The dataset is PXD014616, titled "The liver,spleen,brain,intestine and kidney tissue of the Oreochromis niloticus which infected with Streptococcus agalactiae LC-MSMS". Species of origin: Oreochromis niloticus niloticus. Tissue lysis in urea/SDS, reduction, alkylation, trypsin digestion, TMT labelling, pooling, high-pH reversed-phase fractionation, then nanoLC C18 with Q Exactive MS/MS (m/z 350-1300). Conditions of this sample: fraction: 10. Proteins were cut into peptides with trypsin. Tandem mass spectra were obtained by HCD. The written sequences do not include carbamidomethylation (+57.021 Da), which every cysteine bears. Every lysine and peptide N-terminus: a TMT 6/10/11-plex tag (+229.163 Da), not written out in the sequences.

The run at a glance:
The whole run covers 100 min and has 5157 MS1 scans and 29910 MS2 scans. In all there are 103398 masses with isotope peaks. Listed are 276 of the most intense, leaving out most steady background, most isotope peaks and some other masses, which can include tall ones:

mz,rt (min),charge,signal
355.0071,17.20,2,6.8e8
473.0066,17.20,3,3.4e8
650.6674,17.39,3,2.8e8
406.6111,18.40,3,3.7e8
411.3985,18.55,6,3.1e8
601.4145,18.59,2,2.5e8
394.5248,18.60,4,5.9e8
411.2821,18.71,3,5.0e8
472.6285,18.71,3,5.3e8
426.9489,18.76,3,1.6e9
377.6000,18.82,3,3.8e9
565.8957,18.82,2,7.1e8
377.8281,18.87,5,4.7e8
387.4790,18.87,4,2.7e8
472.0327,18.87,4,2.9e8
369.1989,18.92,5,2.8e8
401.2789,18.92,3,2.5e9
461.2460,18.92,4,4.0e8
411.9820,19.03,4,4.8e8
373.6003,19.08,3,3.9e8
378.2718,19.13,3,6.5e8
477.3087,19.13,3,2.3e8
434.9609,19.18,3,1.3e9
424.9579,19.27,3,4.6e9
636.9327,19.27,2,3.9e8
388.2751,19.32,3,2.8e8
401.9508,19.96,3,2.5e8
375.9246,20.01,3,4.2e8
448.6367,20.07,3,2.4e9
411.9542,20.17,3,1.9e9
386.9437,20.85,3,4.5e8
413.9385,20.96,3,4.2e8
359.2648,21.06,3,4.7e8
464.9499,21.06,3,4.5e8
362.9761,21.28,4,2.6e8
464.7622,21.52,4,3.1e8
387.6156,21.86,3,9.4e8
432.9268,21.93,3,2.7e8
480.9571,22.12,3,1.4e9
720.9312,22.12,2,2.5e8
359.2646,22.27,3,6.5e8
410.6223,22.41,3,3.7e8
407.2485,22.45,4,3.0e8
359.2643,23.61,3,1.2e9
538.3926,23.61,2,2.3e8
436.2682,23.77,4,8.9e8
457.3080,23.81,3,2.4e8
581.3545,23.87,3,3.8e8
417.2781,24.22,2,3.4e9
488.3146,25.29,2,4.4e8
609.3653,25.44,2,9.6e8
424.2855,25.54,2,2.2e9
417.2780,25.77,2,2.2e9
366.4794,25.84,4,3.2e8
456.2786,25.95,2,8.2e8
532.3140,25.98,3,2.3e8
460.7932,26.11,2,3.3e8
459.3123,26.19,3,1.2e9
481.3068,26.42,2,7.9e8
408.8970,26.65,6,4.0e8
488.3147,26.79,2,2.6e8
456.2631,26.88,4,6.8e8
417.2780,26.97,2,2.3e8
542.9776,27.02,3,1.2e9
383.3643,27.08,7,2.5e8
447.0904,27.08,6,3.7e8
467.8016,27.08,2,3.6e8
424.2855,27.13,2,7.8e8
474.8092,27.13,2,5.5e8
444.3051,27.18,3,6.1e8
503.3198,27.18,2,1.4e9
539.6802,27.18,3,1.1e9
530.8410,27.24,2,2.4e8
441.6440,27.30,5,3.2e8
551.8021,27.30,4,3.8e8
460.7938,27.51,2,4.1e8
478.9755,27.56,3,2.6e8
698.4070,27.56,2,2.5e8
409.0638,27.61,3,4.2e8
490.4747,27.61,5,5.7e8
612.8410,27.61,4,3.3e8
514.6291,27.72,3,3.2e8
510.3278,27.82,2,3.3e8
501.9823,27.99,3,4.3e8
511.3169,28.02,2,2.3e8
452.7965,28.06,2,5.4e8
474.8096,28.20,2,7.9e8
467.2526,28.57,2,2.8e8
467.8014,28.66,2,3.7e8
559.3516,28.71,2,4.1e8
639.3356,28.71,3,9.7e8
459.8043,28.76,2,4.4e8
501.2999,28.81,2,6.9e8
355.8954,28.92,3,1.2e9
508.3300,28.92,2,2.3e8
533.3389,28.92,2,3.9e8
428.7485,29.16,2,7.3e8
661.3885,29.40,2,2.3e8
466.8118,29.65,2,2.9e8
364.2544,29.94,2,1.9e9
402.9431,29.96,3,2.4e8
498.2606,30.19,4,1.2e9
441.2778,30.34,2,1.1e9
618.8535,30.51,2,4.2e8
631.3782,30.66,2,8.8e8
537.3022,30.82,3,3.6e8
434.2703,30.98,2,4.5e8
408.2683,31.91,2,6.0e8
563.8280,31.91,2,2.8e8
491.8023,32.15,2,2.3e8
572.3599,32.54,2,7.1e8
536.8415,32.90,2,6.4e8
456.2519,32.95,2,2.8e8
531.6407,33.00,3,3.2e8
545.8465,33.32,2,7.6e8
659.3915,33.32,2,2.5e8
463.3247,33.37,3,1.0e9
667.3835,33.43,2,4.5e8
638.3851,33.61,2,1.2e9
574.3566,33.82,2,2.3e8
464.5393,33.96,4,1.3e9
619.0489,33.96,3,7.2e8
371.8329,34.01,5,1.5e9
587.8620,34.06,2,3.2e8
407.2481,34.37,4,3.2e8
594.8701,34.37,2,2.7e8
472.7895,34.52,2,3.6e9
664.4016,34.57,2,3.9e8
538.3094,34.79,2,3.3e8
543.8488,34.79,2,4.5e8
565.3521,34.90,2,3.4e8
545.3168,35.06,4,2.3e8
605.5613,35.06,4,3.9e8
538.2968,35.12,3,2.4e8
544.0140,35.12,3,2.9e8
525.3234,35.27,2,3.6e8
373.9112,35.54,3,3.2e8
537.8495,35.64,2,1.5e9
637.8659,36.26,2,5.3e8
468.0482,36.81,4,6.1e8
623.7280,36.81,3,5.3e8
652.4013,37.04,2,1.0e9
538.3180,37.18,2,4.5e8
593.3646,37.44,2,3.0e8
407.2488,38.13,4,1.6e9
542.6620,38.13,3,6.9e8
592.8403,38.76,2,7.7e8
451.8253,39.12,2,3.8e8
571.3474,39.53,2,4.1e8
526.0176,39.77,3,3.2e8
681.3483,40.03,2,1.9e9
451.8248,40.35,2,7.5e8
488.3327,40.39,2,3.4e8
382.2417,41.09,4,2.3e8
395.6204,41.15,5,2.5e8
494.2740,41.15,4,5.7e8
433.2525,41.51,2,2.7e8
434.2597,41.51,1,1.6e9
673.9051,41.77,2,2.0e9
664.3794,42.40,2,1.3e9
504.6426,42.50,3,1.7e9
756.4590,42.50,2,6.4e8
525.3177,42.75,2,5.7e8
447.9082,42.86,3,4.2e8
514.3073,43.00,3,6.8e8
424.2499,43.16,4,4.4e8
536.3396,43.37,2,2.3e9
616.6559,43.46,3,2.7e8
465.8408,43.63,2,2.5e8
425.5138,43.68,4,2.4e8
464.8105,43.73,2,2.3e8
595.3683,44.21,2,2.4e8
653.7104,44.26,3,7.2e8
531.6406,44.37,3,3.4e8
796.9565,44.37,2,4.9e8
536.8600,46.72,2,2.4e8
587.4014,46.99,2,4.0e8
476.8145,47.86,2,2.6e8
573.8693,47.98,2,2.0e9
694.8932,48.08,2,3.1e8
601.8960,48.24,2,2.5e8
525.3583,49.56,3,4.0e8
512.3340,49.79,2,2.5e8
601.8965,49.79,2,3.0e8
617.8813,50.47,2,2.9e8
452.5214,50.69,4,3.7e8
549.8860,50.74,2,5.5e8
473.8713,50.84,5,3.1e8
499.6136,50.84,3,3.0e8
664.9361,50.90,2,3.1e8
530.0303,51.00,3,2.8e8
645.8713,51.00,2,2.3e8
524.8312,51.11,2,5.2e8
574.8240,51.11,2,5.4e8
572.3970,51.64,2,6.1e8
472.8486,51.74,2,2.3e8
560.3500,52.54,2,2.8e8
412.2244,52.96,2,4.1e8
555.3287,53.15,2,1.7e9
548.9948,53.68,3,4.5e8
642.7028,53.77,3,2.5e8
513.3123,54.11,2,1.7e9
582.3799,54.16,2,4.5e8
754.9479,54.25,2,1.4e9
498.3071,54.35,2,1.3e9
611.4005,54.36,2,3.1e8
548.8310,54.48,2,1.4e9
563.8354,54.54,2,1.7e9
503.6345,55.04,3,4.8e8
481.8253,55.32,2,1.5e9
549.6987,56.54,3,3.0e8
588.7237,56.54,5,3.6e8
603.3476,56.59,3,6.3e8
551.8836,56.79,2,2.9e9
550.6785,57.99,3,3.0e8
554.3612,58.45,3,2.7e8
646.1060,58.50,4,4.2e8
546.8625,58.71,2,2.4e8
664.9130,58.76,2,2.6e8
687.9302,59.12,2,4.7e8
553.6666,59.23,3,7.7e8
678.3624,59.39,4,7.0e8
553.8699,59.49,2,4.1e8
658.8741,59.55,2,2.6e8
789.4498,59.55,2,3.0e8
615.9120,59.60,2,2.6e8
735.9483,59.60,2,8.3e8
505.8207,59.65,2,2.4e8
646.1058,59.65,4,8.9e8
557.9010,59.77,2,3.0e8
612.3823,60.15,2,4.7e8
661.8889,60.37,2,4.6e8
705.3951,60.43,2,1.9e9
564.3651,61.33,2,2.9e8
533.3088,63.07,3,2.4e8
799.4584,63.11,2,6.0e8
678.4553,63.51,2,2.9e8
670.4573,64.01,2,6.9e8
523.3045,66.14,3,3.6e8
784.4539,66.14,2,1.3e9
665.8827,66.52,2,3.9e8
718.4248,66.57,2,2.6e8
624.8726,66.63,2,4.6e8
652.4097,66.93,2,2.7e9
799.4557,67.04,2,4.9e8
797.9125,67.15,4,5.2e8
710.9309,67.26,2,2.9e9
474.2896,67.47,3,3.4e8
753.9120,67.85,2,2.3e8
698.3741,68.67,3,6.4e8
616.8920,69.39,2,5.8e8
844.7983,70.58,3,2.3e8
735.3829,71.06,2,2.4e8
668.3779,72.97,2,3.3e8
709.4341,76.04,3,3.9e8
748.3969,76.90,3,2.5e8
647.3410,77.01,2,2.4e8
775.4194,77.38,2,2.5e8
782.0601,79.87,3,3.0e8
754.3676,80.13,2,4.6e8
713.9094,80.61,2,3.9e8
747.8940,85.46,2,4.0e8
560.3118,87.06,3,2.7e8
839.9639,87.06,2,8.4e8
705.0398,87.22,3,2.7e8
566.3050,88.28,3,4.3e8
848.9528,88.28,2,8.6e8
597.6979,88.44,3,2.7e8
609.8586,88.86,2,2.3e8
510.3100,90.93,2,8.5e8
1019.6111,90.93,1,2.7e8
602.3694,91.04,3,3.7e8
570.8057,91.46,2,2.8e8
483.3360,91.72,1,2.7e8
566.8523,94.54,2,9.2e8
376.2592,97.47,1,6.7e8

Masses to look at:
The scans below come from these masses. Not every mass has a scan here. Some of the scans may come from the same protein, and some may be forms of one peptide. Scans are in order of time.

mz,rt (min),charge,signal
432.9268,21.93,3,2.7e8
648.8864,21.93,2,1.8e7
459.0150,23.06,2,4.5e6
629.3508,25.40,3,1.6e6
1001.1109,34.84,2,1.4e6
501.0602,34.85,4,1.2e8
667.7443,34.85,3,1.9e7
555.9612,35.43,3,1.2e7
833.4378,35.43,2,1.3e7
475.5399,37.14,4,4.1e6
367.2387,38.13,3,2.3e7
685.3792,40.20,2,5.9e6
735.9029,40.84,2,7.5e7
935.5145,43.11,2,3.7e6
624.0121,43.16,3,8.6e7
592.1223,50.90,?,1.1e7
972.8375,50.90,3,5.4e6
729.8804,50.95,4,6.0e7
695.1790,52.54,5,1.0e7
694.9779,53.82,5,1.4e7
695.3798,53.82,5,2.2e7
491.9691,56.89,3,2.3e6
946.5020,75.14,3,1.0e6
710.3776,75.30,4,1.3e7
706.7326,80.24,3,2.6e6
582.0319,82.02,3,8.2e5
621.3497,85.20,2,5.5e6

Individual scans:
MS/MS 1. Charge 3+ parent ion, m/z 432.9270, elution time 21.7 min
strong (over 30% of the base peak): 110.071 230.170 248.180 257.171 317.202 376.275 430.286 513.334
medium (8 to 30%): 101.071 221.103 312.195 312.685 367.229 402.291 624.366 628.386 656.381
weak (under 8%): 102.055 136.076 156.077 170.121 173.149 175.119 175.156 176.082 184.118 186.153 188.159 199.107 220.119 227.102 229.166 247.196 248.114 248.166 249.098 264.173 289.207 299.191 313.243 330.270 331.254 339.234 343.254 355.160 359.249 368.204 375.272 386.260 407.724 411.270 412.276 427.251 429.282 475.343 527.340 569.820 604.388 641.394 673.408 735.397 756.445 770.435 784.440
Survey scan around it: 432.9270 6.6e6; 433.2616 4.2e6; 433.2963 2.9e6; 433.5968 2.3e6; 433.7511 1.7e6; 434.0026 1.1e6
Putative peptide: SLPEQHK
Reliability: very strong, 99%
Protein: Hemopexin (hpxa, A0A669C9W7)
Annotation: immonium H 110.07 | b2 430.29 | y1 376.28 | cleaved tag 230.17 | b1 317.20 | y2++ 257.17 | y2 513.33 | b4 656.38 | immonium Q 101.07 | a2 402.29 | y3-NH3++ 312.69 | a4 628.39 | y3-NH3 624.37 | b5 784.44 | int. PE 227.10 | a1 289.21 | b2-H2O 412.28 | a5 756.45 | int. PE-CO 199.11 | prec-NH3+++ 427.25 | y3 641.39 | y1-NH3 359.25 | immonium E 102.06 | b3 527.34 | y4 770.44 | int. PEQ 355.16

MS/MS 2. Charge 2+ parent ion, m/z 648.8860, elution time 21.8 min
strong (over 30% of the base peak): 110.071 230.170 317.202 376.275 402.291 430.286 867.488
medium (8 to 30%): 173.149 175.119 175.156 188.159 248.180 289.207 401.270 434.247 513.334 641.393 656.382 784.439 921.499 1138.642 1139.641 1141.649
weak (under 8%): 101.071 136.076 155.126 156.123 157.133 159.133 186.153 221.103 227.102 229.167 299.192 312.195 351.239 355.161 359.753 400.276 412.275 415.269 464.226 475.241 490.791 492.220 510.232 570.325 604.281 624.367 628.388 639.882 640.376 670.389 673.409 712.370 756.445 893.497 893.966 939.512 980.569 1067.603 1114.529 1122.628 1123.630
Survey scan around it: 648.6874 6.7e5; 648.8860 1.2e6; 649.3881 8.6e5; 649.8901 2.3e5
Same neutral mass as scan 1, at another charge and at about the same time. Shared peaks include that scan's b1, b2, b4, b5, y1, y2 and y3.
Putative peptide: SLPEQHK
Reliability: strong, 95%
Protein: Hemopexin (hpxa, A0A669C9W7)
Annotation: cleaved tag 230.17 | b1 317.20 | y5 867.49 | b2 430.29 | y1 376.28 | immonium H 110.07 | a2 402.29 | y2 513.33 | a1 289.21 | y3 641.39 | b5 784.44 | b4 656.38 | y5++ 434.25 | b6 921.50 | y6 980.57 | int. PEQ 355.16 | prec-NH3++ 640.38 | prec-H2O++ 639.88 | b2-H2O 412.28 | a5 756.45 | y6++ 490.79 | a6 893.50 | y3-NH3 624.37 | int. PEQH 492.22 | int. PE 227.10 | a4 628.39 | immonium Q 101.07

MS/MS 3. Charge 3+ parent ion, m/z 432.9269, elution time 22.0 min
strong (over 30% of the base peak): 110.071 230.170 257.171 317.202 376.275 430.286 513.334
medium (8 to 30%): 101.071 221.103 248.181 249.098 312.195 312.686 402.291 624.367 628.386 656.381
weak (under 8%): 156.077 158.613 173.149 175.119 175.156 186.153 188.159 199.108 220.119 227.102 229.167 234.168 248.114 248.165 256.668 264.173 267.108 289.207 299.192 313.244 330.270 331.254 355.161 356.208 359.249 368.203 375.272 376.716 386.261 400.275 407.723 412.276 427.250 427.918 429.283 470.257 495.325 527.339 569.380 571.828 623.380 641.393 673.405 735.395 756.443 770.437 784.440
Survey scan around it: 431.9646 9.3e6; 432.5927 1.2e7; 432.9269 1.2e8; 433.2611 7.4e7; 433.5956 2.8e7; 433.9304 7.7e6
The same precursor as scan 1 and at about the same time. Recurring here: scan 1's b3, b4, b5, y1, y2, y2++, y3 and y4.
Putative peptide: SLPEQHK
Reliability: very strong, 99%
Protein: Hemopexin (hpxa, A0A669C9W7)
Annotation: b2 430.29 | immonium H 110.07 | y1 376.28 | cleaved tag 230.17 | b1 317.20 | y2++ 257.17 | y2 513.33 | b4 656.38 | immonium Q 101.07 | a2 402.29 | y3-NH3++ 312.69 | a4 628.39 | y3-NH3 624.37 | b5 784.44 | int. PE 227.10 | b2-H2O 412.28 | a1 289.21 | a5 756.44 | y3 641.39 | int. PE-CO 199.11 | prec-NH3+++ 427.25 | y2-H2O 495.33 | b3 527.34 | int. PEQ 355.16 | y1-NH3 359.25 | y4-H2O++ 376.72 | y3-H2O 623.38 | y4 770.44

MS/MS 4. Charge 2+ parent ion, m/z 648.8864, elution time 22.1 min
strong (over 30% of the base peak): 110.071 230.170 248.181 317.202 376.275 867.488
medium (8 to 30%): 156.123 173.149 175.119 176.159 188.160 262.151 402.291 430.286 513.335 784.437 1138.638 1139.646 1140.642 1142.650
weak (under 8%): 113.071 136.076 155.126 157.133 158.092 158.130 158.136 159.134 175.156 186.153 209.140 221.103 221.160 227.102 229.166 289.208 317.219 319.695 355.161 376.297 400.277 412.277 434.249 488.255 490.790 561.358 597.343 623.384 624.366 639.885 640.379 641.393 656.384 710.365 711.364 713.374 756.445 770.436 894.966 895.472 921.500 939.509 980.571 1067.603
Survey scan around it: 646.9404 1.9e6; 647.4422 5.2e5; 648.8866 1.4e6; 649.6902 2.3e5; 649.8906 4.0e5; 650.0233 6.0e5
The same neutral mass as scan 3, at another charge and at about the same time. Shared peaks include scan 3's b1, b2, b4, b5, y1, y2, y3 and y4.
Putative peptide: SLPEQHK
Reliability: very strong, 99%
Protein: Hemopexin (hpxa, A0A669C9W7)
Annotation: cleaved tag 230.17 | y1 376.28 | b1 317.20 | immonium H 110.07 | y5 867.49 | b2 430.29 | y2 513.34 | a2 402.29 | b5 784.44 | y3 641.39 | y5++ 434.25 | a1 289.21 | b6 921.50 | b4 656.38 | prec-NH3++ 640.38 | b2-H2O 412.28 | int. PE 227.10 | int. PEQ 355.16 | prec-H2O++ 639.89 | y6 980.57 | y6++ 490.79 | y4 770.44 | y3-H2O 623.38 | y3-NH3 624.37 | a5 756.45

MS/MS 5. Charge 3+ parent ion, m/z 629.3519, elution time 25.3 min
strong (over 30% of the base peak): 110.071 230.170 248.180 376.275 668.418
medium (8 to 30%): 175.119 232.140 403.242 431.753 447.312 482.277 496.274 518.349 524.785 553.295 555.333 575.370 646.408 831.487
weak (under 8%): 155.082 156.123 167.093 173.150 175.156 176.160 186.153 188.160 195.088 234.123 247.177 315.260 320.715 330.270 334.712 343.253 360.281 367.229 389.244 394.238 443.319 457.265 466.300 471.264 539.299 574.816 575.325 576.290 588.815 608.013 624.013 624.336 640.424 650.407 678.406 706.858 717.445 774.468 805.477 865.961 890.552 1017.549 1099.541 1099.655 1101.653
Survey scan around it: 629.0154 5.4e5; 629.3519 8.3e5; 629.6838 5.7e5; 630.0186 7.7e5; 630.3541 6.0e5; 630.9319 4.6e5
Putative peptide: LM[Oxidation]ELHGEGGAAGAAK
Reliability: strong, 90%
Protein: Small ribosomal subunit protein eS1 (RPS3A, I3JUT9)
Annotation: immonium H 110.07 | cleaved tag 230.17 | b4-CH4SO 668.42 | y1 376.28 | y4 575.37 | y5 646.41 | b3-CH4SO 555.33 | y2 447.31 | y8 831.49 | y3 518.35 | y10 1017.55 | b1 343.25 | prec-CH4SO+++ 608.01 | y6 717.45 | y7 774.47 | a1 315.26 | b9-H2O++ 576.29 | b5-CH4SO 805.48

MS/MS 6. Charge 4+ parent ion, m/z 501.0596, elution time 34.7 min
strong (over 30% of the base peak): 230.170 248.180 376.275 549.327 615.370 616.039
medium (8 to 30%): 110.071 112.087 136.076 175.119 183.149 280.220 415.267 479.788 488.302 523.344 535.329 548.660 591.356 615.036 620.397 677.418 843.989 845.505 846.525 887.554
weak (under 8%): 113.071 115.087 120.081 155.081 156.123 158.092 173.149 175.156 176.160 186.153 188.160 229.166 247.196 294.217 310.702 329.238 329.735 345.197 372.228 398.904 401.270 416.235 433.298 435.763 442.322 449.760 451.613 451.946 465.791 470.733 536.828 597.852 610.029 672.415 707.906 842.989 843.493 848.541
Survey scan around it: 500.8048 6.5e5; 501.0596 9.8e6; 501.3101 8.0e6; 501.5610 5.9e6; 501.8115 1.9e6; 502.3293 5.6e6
Putative peptide: KAGNERPIGPFK
Reliability: very strong, 99%
Protein: Hemopexin (hpxa, A0A669C9W7)
Annotation: cleaved tag 230.17 | y1 376.28 | b6-NH3++ 549.33 | y4 677.42 | y2 523.34 | immonium R-NH3 112.09 | b4++ 415.27 | y3 620.40 | b5++ 479.79 | y6 887.55 | b6+++ 372.23 | b1++ 294.22 | y3++ 310.70 | y11++ 707.91 | b2++ 329.74 | immonium F 120.08 | y6-NH3++ 435.76 | b7-NH3++ 597.85

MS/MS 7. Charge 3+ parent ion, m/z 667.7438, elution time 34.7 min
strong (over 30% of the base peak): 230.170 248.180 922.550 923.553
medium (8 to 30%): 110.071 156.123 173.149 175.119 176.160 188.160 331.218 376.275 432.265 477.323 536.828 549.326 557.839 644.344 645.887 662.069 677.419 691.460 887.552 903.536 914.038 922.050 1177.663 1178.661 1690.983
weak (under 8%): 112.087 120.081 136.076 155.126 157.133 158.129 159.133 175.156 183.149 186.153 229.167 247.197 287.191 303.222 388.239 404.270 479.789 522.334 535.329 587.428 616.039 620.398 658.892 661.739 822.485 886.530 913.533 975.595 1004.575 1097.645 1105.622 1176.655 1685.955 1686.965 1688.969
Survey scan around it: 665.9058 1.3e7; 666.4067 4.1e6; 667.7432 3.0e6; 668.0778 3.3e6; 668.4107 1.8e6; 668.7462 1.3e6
Same neutral mass as scan 6, at another charge and at about the same time. The peaks in common include that scan's b5++, y1, y3, y4 and y6.
Putative peptide: KAGNERPIGPFK
Reliability: very strong, 99%
Protein: Hemopexin (hpxa, A0A669C9W7)
Annotation: cleaved tag 230.17 | y1 376.28 | y6 887.55 | prec-NH3+++ 662.07 | b6++ 557.84 | y4 677.42 | b6-NH3++ 549.33 | y3 620.40 | y7++ 522.33 | immonium R-NH3 112.09 | b1 587.43 | immonium F 120.08 | prec-H2O+++ 661.74 | b6-NH3 1097.65 | b5++ 479.79

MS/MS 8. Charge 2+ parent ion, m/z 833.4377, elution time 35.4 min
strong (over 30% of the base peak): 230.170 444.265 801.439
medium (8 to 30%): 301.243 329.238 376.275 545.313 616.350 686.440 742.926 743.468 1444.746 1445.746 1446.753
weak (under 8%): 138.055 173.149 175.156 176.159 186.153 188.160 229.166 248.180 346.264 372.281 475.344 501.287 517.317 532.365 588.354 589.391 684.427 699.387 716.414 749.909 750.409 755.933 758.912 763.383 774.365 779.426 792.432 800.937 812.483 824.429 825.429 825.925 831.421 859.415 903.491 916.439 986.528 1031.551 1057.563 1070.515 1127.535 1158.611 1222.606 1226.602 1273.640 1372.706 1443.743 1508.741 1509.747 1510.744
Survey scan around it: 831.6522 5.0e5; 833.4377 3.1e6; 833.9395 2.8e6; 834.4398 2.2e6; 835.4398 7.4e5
Putative peptide: VDTAM[Oxidation]CGPGGVK
Reliability: very strong, 99%
Protein: Hemopexin (hpxa, A0A669C9W7)
Annotation: prec-CH4SO++ 801.44 | cleaved tag 230.17 | b2 444.27 | y1 376.28 | a1 301.24 | b1 329.24 | y5 686.44 | y6 743.47 | b3 545.31 | b4 616.35 | y8-CH4SO 986.53 | y10-CH4SO 1158.61 | y7 903.49 | y3 532.37 | b5-CH4SO 699.39 | y11-CH4SO 1273.64 | y2 475.34 | b7-CH4SO 916.44 | b6-CH4SO 859.42 | a4 588.35 | y9-CH4SO 1057.56 | b10-CH4SO 1127.54 | a3 517.32 | b11-CH4SO 1226.60 | y4 589.39 | b5 763.38 | prec-H2O++ 824.43 | b9-CH4SO 1070.52 | y10 1222.61

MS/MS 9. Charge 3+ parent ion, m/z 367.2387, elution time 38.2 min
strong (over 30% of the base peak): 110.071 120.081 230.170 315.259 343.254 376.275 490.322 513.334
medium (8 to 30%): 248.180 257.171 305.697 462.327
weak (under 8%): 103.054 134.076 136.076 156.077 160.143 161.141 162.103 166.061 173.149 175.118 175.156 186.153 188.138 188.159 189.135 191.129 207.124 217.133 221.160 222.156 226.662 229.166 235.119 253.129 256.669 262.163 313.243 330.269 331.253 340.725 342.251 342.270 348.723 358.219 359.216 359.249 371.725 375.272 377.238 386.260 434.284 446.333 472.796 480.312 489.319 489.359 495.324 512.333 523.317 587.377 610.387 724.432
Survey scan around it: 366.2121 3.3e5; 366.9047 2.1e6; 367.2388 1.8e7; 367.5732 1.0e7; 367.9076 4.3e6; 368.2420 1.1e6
Putative peptide: no confident match

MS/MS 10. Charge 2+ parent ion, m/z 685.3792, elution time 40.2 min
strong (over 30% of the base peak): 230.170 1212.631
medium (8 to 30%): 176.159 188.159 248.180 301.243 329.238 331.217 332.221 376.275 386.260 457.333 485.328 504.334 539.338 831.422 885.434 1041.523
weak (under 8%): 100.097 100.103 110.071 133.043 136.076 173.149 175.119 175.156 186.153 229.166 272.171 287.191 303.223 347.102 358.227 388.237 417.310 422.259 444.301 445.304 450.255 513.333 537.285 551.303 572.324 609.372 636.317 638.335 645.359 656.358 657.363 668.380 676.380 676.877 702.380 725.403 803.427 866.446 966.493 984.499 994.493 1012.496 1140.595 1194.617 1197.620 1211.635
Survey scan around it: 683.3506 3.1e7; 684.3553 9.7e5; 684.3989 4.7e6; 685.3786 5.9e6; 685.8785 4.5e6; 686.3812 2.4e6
Putative peptide: VGVCGEYK
Reliability: very strong, 99%
Protein: Biliverdin reductase B (BLVRB, A0A669DAL7)
Annotation: cleaved tag 230.17 | y1 376.28 | b1 329.24 | a1 301.24 | y7 1041.52 | b2 386.26 | y2 539.34 | y5 885.43 | b3 485.33 | b6 831.42 | a3 457.33 | y4 725.40 | b4 645.36 | a6 803.43 | b7 994.49 | y6 984.50 | b5 702.38 | immonium Y 136.08 | y3 668.38 | int. CGE 347.10 | immonium C(cam) 133.04 | prec-H2O++ isotope 676.88 | prec-H2O++ 676.38 | y6-H2O 966.49

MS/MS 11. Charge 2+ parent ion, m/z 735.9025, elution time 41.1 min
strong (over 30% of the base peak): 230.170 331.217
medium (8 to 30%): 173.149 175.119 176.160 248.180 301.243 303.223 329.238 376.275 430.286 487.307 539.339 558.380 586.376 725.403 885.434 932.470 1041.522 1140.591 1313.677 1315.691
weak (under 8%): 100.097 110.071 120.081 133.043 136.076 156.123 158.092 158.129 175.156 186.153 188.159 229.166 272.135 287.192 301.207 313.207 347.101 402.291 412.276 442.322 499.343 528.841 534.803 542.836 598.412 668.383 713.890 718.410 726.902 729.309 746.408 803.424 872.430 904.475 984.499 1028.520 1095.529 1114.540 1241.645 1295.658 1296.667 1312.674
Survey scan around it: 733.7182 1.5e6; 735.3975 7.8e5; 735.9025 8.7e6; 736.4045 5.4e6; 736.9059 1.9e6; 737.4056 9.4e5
Relative to scan 10, the neutral mass is about 101.05 Da heavier. The peaks in common include scan 10's y1, y2, y3, y4, y5, y6 and y7. Moved by the same mass: scan 10's b1 to 430.29 (b2 here), b2 to 487.31 (b3 here), b3 to 586.38 (b4 here), b4 to 746.41 (b5 here), b5 to 803.42 (b6 here).
Putative peptide: TVGVCGEYK
Reliability: very strong, 99%
Protein: Biliverdin reductase B (BLVRB, A0A669DAL7)
Annotation: cleaved tag 230.17 | b1 331.22 | b3 487.31 | y1 376.28 | b2 430.29 | y2 539.34 | y5 885.43 | y7 1041.52 | a1 303.22 | y4 725.40 | b4 586.38 | y8 1140.59 | b7 932.47 | a4 558.38 | a2 402.29 | b5 746.41 | y6 984.50 | prec-H2O++ 726.90 | b8 1095.53 | a7 904.48 | immonium C(cam) 133.04 | immonium Y 136.08 | a5 718.41 | b2-H2O 412.28 | int. CGE 347.10 | y3 668.38 | b6 803.42
Probable second peptide in the scan: VIGVGGGGGNAINR, 2+, precursor 735.42. Ions: y1 175.12 | b2 442.32 | b3 499.34 | b4 598.41 | y10 872.43 | y12 1028.52

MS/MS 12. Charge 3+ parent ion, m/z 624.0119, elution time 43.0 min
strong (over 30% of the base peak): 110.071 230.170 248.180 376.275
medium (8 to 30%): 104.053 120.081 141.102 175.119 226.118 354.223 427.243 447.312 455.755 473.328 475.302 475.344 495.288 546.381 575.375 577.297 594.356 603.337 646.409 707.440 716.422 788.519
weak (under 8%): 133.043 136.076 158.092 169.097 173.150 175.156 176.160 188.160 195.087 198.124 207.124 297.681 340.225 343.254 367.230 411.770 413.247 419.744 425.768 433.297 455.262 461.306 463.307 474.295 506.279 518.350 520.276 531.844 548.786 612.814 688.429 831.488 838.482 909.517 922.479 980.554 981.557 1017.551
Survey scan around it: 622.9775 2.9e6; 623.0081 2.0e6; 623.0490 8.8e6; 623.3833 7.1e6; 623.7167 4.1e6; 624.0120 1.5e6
Compared with scan 5, the neutral mass is about 16.02 Da lighter. Recurring here: scan 5's b1, y1, y2, y3, y4, y5, y8 and y10.
Putative peptide: LMELHGEGGAAGAAK
Reliability: very strong, 99%
Protein: Small ribosomal subunit protein eS1 (RPS3A, I3JUT9)
Annotation: immonium H 110.07 | cleaved tag 230.17 | y1 376.28 | b3 603.34 | b4 716.42 | y4 575.38 | b9++ 577.30 | b6++ 455.76 | y5 646.41 | b5++ 427.24 | y2 447.31 | immonium M 104.05 | b1 343.25 | b7++ 520.28 | y8 831.49 | b2 474.30 | int. HG 195.09 | y3 518.35 | y10 1017.55 | b8++ 548.79 | b10++ 612.81 | a4 688.43

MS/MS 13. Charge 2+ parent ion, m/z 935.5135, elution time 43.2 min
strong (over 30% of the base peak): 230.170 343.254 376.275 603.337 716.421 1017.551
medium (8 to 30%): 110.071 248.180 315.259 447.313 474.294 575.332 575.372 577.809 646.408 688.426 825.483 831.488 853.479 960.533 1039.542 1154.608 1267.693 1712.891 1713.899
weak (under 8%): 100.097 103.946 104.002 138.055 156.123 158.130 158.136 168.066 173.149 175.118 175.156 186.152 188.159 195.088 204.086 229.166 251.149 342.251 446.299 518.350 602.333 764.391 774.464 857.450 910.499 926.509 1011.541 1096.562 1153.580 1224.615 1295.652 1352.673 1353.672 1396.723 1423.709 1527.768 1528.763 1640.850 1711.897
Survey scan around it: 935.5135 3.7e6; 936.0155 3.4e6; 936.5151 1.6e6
The same neutral mass as scan 12, in a different charge state and at about the same time. Shared peaks include that scan's b4, y1, y2, y3, y4, y5, y8 and y10.
Putative peptide: LMELHGEGGAAGAAK
Reliability: very strong, 99%
Protein: Small ribosomal subunit protein eS1 (RPS3A, I3JUT9)
Annotation: cleaved tag 230.17 | b3 603.34 | y10 1017.55 | b4 716.42 | b1 343.25 | y1 376.28 | y11 1154.61 | b2 474.29 | y8 831.49 | b5 853.48 | y2 447.31 | immonium H 110.07 | a1 315.26 | y5 646.41 | y4 575.37 | a4 688.43 | b7 1039.54 | a5 825.48 | y11++ 577.81 | y9 960.53 | y12 1267.69 | y3 518.35 | y7 774.46 | b6 910.50 | prec-H2O++ 926.51 | b10 1224.62 | b11 1295.65 | y13 1396.72 | b9 1153.58 | b13 1423.71 | a2 446.30 | a7 1011.54 | int. HG 195.09 | y14 isotope 1528.76 | y14++ 764.39 | y14 1527.77 | b12 isotope 1353.67 | b12 1352.67 | b8 1096.56 | int. LH 251.15

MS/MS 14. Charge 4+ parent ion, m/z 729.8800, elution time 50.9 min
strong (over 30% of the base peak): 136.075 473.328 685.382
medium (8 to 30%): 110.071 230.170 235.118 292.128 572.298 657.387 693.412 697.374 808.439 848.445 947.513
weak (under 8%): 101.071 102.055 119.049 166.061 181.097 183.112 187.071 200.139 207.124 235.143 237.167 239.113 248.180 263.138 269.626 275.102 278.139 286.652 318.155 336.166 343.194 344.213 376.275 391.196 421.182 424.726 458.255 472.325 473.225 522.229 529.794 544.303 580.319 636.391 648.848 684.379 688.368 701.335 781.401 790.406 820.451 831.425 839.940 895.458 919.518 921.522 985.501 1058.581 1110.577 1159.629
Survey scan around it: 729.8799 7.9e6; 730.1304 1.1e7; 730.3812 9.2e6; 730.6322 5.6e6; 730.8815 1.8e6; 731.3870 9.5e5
Putative peptide: NNNLYVYQVGEPHTHLDGYPK
Reliability: very strong, 99%
Protein: Hemopexin (hpxa, A0A669C9W7)
Annotation: immonium Y 136.08 | y2 473.33 | b4 685.38 | b3 572.30 | b5 848.45 | int. PH 235.12 | b6 947.51 | y4 693.41 | cleaved tag 230.17 | int. YQ 292.13 | immonium H 110.07 | y10++ 697.37 | y5 808.44 | a4 657.39 | b2 458.26 | y1 376.28 | y6 921.52 | int. YV-CO 235.14 | immonium Q 101.07 | y7 1058.58 | int. PH-CO 207.12 | int. HT 239.11 | a5 820.45 | y12++ 790.41 | y13++ 839.94 | b1 344.21 | a3 544.30 | int. YV 263.14 | y10-H2O++ 688.37 | y14-NH3++ 895.46 | y2++ 237.17 | y8 1159.63 | b7 1110.58 | int. GE 187.07 | int. PHT 336.17 | int. PHTHLD 701.34 | b5-NH3 831.43 | y15++ 985.50 | a6 919.52 | y3 636.39 | int. NLY 391.20 | y9++ 648.85 | y8++ 580.32 | immonium E 102.06 | int. PHT-H2O 318.16 | int. GEPH 421.18 | int. PHTH 473.23 | y7++ 529.79 | y12-H2O++ 781.40

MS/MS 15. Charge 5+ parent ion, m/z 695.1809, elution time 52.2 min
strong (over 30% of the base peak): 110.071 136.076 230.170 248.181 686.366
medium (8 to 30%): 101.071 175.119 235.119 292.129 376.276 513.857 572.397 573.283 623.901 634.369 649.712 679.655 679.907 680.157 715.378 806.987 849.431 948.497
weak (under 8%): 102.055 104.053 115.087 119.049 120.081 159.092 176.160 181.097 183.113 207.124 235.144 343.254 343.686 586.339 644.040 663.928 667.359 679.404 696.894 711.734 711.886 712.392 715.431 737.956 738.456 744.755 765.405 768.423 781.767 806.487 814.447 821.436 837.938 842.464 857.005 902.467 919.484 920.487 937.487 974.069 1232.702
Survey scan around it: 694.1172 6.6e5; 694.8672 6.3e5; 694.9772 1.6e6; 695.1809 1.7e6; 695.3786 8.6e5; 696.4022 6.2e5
Putative peptide: N[Deamidated]NNLYVYQVGEPHTHLDGYPKPVK with an M+1 precursor
Reliability: very weak, 25%
Other candidates: NNN[Deamidated]LYVYQVGEPHTHLDGYPKPVK with an M+1 precursor, very weak, 15%; NN[Deamidated]NLYVYQVGEPHTHLDGYPKPVK with an M+1 precursor, very weak, 15%
Protein: Hemopexin (hpxa, A0A669C9W7), if the peptide is right
Annotation, assuming the first: immonium Y 136.08 | immonium H 110.07 | cleaved tag 230.17 | b4 686.37 | b3 573.28 | y1 376.28 | b5 849.43 | y13+++ 649.71 | b6 948.50 | y7++ 623.90 | y5++ 513.86 | int. PH 235.12 | immonium Q 101.07 | int. YQ 292.13 | y3 572.40 | y10++ isotope 806.99 | y16+++ 744.76 | immonium E 102.06 | y15+++ 711.73 | y13++ 974.07 | a5 821.44 | y10++ 806.49 | y9++ isotope 738.46 | y9++ 737.96 | y11++ 857.01 | int. YPKP 715.43 | int. PH-CO 207.12

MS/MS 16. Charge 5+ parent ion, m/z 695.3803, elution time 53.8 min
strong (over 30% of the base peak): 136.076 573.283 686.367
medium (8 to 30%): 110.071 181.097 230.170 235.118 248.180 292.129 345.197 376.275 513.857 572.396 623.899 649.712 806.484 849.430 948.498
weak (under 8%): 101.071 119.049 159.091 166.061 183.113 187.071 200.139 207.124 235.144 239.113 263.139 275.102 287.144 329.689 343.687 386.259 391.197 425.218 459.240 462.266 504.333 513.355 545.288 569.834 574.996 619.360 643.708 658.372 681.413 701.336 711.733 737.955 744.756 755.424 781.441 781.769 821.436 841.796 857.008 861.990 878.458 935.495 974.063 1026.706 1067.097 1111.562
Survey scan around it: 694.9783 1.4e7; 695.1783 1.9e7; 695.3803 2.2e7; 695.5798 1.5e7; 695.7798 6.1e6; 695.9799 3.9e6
Putative peptide: N[Deamidated]NNLYVYQVGEPHTHLDGYPKPVK with an M+2 precursor
Reliability: strong, 85%
Protein: Hemopexin (hpxa, A0A669C9W7)
Annotation: immonium Y 136.08 | b3 573.28 | b4 686.37 | b5 849.43 | y5++ 513.86 | y7++ 623.90 | int. PH 235.12 | cleaved tag 230.17 | b6 948.50 | int. YQ 292.13 | y13+++ 649.71 | y3 572.40 | immonium H 110.07 | y1 376.28 | b1 345.20 | y10++ 806.48 | a4 658.37 | y11++ 857.01 | int. YV-CO 235.14 | y9++ 737.96 | y16+++ 744.76 | y8++ 681.41 | y15+++ 711.73 | immonium Q 101.07 | y13++ 974.06 | b2 459.24 | int. PH-CO 207.12 | y5 1026.71 | a5 821.44 | y18+++ 841.80 | int. YV 263.14 | int. HT 239.11 | int. NLY 391.20 | a3 545.29 | int. GE 187.07 | int. PHTHLD 701.34 | y15++ 1067.10 | b7 1111.56

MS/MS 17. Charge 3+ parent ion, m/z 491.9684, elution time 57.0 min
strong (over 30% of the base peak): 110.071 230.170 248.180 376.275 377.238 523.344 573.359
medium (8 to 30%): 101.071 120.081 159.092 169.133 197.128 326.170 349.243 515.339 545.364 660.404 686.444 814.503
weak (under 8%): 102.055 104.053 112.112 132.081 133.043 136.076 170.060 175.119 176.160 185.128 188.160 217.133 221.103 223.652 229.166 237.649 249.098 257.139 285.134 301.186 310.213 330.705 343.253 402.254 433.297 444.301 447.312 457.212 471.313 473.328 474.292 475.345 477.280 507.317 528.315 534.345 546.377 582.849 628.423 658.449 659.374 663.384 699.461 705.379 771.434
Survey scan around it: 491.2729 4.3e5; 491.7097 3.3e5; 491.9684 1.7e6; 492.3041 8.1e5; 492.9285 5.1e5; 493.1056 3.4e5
Putative peptide: FPVIQHFK
Reliability: very strong, 99%
Protein: Serine/threonine-protein phosphatase 2A activator (PTPA, A0A669BIS5)
Annotation: immonium H 110.07 | cleaved tag 230.17 | y1 376.28 | b1 377.24 | b3 573.36 | y2 523.34 | immonium F 120.08 | int. PV 197.13 | y3 660.40 | immonium Q 101.07 | b5 814.50 | a3 545.36 | b4 686.44 | a1 349.24 | int. PV-CO 169.13 | b2 474.29 | y3++ 330.71 | int. PVI 310.21 | a4 658.45 | y4-NH3 771.43 | int. HF 285.13 | int. HF-CO 257.14 | y5+++ 301.19

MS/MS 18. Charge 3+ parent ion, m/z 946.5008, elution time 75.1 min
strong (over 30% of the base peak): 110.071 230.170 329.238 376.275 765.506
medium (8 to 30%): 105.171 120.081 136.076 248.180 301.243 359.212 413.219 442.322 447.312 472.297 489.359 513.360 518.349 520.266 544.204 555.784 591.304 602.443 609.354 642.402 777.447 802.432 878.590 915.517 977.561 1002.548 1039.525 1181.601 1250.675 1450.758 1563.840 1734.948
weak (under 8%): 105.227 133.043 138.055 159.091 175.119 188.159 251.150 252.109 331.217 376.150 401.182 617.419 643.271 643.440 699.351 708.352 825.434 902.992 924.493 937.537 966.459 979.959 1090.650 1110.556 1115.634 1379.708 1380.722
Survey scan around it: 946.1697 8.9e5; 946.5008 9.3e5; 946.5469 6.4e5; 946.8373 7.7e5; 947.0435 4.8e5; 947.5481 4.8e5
Putative peptide: ELHSEVDAAFSYENHLYLIK with an M+1 precursor
Reliability: very strong, 98%
Protein: Hemopexin (hpxa, A0A669C9W7)
Annotation: cleaved tag 230.17 | y1 376.28 | immonium H 110.07 | y4 765.51 | y2 489.36 | y3 602.44 | b8++ 555.78 | b7++ 520.27 | y5 878.59 | b9++ 591.30 | b1 359.21 | immonium Y 136.08 | immonium F 120.08 | b7 1039.53 | b2 472.30 | b3 609.35 | b9 1181.60 | b5++ 413.22 | int. LH 251.15 | b5 825.43 | b11-H2O++ 699.35 | int. NH 252.11 | a1 331.22 | b8 1110.56 | b15++ 979.96 | b6 924.49 | b11++ 708.35

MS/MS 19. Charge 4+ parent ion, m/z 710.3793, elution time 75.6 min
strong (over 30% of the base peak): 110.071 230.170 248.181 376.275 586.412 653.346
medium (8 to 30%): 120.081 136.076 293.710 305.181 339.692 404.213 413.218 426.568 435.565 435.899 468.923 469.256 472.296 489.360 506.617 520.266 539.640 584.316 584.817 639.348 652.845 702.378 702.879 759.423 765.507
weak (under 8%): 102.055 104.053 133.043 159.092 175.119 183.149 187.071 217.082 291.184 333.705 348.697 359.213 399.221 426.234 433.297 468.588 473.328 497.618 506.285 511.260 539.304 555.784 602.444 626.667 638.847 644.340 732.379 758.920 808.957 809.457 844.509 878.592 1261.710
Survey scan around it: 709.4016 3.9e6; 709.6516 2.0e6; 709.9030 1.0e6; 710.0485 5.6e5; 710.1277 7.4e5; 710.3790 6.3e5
Putative peptide: ELHSEVDAAFSYENHLYLIK with an M+2 precursor
Reliability: strong, 95%
Protein: Hemopexin (hpxa, A0A669C9W7)
Annotation: immonium H 110.07 | y1 376.28 | cleaved tag 230.17 | immonium F 120.08 | immonium Y 136.08 | y2 489.36 | b7++ 520.27 | y4 765.51 | b5++ 413.22 | b3++ 305.18 | b2 472.30 | b4-H2O++ 339.69 | b5-H2O++ 404.21 | y3 602.44 | immonium E 102.06 | b4++ 348.70 | b1 359.21 | b8++ 555.78 | y5 878.59 | int. SE 217.08 | b7-H2O++ 511.26 | int. DA 187.07

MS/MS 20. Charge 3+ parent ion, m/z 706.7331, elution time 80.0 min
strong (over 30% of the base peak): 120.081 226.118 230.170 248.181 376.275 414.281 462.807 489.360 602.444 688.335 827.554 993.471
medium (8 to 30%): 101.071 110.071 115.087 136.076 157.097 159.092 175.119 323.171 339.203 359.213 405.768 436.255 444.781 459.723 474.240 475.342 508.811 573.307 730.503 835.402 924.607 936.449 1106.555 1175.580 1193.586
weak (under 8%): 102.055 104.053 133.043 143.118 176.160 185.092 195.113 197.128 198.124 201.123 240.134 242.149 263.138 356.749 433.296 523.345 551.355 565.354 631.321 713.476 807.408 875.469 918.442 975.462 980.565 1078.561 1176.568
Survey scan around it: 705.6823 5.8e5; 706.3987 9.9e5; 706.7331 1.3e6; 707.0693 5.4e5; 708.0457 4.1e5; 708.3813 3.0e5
Putative peptide: EDVDFTGLSPPQILK with an M+1 precursor
Reliability: very strong, 99%
Protein: Choline transporter-like protein (SLC44A2, I3KRP9)
Annotation: y6++ 462.81 | y1 376.28 | cleaved tag 230.17 | immonium F 120.08 | y2 489.36 | b4 688.34 | int. PQ 226.12 | b7 993.47 | y3 602.44 | y5 827.55 | y5++ 414.28 | b2 474.24 | y6 924.61 | b5 835.40 | immonium Q 101.07 | b8 1106.56 | int. PPQ 323.17 | b6 936.45 | int. SP-CO 157.10 | int. PQI 339.20 | b9 1193.59 | y4 730.50 | b3 573.31 | b9-H2O 1175.58 | b1 359.21 | int. PPQI 436.26 | y5-NH3++ 405.77 | y4-NH3 713.48 | immonium E 102.06 | a8 1078.56 | int. SP 185.09 | int. PQ-CO 198.12 | int. PP 195.11 | b6-H2O 918.44 | int. LS 201.12 | b7-H2O 975.46 | a5 807.41 | int. QI 242.15

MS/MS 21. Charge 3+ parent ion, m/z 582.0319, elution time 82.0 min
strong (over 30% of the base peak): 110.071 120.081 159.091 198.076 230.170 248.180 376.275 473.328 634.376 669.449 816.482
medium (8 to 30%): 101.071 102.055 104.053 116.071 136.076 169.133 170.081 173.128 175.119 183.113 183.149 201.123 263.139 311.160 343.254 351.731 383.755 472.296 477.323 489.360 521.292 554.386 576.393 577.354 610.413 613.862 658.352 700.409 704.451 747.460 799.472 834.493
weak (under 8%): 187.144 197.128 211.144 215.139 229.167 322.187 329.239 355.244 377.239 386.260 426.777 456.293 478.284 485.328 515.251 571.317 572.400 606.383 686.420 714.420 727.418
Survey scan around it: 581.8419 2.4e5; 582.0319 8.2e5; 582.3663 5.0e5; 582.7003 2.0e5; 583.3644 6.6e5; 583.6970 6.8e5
Putative peptide: FGSLLSIQPVKP
Reliability: very strong, 99%
Protein: Serine/threonine-protein phosphatase 2A activator (PTPA, A0A669BIS5)
Annotation: cleaved tag 230.17 | immonium F 120.08 | y2 473.33 | y4 669.45 | b4 634.38 | b6-H2O 816.48 | b6 834.49 | y3-H2O 554.39 | b5 747.46 | b3 521.29 | immonium Q 101.07 | y1 116.07 | y3 572.40 | a4 606.38 | b1 377.24

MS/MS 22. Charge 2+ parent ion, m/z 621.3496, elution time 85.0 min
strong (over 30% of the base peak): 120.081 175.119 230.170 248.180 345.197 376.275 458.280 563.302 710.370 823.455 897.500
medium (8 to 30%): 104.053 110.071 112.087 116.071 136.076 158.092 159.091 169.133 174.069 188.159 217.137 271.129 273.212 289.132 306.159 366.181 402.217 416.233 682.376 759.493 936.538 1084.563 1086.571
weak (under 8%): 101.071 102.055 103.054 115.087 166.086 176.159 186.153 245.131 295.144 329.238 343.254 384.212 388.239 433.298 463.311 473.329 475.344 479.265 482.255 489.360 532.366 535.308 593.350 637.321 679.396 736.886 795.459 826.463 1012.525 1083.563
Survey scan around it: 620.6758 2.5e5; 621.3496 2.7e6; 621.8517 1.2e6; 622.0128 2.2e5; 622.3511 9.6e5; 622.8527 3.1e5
Putative peptide: DAFFLLMR
Reliability: very strong, 99%
Protein: Choline transporter-like protein (SLC44A2, I3KRP9)
Annotation: immonium F 120.08 | y1 175.12 | b4 710.37 | cleaved tag 230.17 | b5 823.46 | b3 563.30 | b1 345.20 | y7 897.50 | immonium M 104.05 | y2-NH3 289.13 | y1-NH3 158.09 | b2 416.23 | b6 936.54 | int. AFF 366.18 | immonium R-NH3 112.09 | a4 682.38 | y2 306.16 | int. LM-CO 217.14 | y3-NH3 402.22 | a2 388.24 | a3 535.31 | a5 795.46 | int. AFFL 479.27 | int. FF 295.14 | y5 679.40 | int. LM 245.13 | y6 826.46

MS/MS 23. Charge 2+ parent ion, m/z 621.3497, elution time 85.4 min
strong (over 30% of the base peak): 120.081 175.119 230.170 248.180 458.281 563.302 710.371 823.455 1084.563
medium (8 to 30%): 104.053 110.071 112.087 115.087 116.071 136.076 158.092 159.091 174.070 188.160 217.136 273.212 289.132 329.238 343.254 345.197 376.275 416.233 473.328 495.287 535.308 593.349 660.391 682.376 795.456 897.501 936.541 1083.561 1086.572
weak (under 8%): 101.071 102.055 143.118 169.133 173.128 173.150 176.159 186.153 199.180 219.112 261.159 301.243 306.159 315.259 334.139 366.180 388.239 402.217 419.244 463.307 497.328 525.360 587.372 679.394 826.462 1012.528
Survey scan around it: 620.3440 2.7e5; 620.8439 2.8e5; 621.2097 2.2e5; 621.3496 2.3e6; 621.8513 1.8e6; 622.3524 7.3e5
Same precursor as scan 22 and at about the same time. The peaks in common include that scan's b4, b5, b6, y1, y2, y5, y6 and y7.
Putative peptide: DAFFLLMR
Reliability: very strong, 99%
Protein: Choline transporter-like protein (SLC44A2, I3KRP9)
Annotation: immonium F 120.08 | y1 175.12 | cleaved tag 230.17 | b4 710.37 | b5 823.46 | b3 563.30 | b1 345.20 | y7 897.50 | y1-NH3 158.09 | immonium M 104.05 | y2-NH3 289.13 | b2 416.23 | b6 936.54 | a4 682.38 | immonium R-NH3 112.09 | a3 535.31 | a5 795.46 | int. AFF 366.18 | a2 388.24 | y3-NH3 402.22 | y5 679.39 | y2 306.16 | y3 419.24 | int. AF 219.11 | y6 826.46 | int. FL 261.16

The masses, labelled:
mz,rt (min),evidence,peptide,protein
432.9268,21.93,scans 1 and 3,SLPEQHK,hpxa
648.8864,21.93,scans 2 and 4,SLPEQHK,hpxa
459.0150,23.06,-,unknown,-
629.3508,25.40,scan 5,LM[Oxidation]ELHGEGGAAGAAK,RPS3A
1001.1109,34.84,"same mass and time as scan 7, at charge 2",KAGNERPIGPFK,hpxa
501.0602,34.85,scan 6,KAGNERPIGPFK,hpxa
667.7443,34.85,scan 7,KAGNERPIGPFK,hpxa
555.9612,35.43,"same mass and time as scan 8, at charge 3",VDTAM[Oxidation]CGPGGVK,hpxa
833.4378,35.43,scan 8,VDTAM[Oxidation]CGPGGVK,hpxa
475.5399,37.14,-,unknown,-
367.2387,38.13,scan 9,unknown,-
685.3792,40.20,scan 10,VGVCGEYK,BLVRB
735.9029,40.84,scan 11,TVGVCGEYK,BLVRB
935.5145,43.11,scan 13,LMELHGEGGAAGAAK,RPS3A
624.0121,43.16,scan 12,LMELHGEGGAAGAAK,RPS3A
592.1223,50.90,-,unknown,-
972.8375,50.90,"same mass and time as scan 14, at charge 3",NNNLYVYQVGEPHTHLDGYPK,hpxa
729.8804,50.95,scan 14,NNNLYVYQVGEPHTHLDGYPK,hpxa
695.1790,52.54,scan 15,N[Deamidated]NNLYVYQVGEPHTHLDGYPKPVK with an M+1 precursor (only a guess),"hpxa, if the peptide is right"
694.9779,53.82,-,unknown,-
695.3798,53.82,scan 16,N[Deamidated]NNLYVYQVGEPHTHLDGYPKPVK with an M+2 precursor,hpxa
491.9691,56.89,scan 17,FPVIQHFK,PTPA
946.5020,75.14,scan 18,ELHSEVDAAFSYENHLYLIK with an M+1 precursor,hpxa
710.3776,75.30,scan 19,ELHSEVDAAFSYENHLYLIK with an M+2 precursor,hpxa
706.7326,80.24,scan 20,EDVDFTGLSPPQILK with an M+1 precursor,SLC44A2
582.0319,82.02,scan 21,FGSLLSIQPVKP,PTPA
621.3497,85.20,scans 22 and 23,DAFFLLMR,SLC44A2

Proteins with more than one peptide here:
- Scans 1, 2, 3, 4, 6, 7, 8, 14, 16, 18 and 19: 6 peptides of Hemopexin (hpxa, A0A669C9W7). These scans cover residues 405-448, 488-499, 501-512 and 533-539 of its 549 residues. Scan 15 may belong here too.
- Scans 10 and 11: 2 peptides of Biliverdin reductase B (BLVRB, A0A669DAL7). These scans cover residues 212-220 of its 220 residues.
- Scans 17 and 21: 2 peptides of Serine/threonine-protein phosphatase 2A activator (PTPA, A0A669BIS5). These scans cover residues 329-348 of its 348 residues.
- Scans 20, 22 and 23: 2 peptides of Choline transporter-like protein (SLC44A2, I3KRP9). These scans cover residues 196-210 and 636-643 of its 764 residues.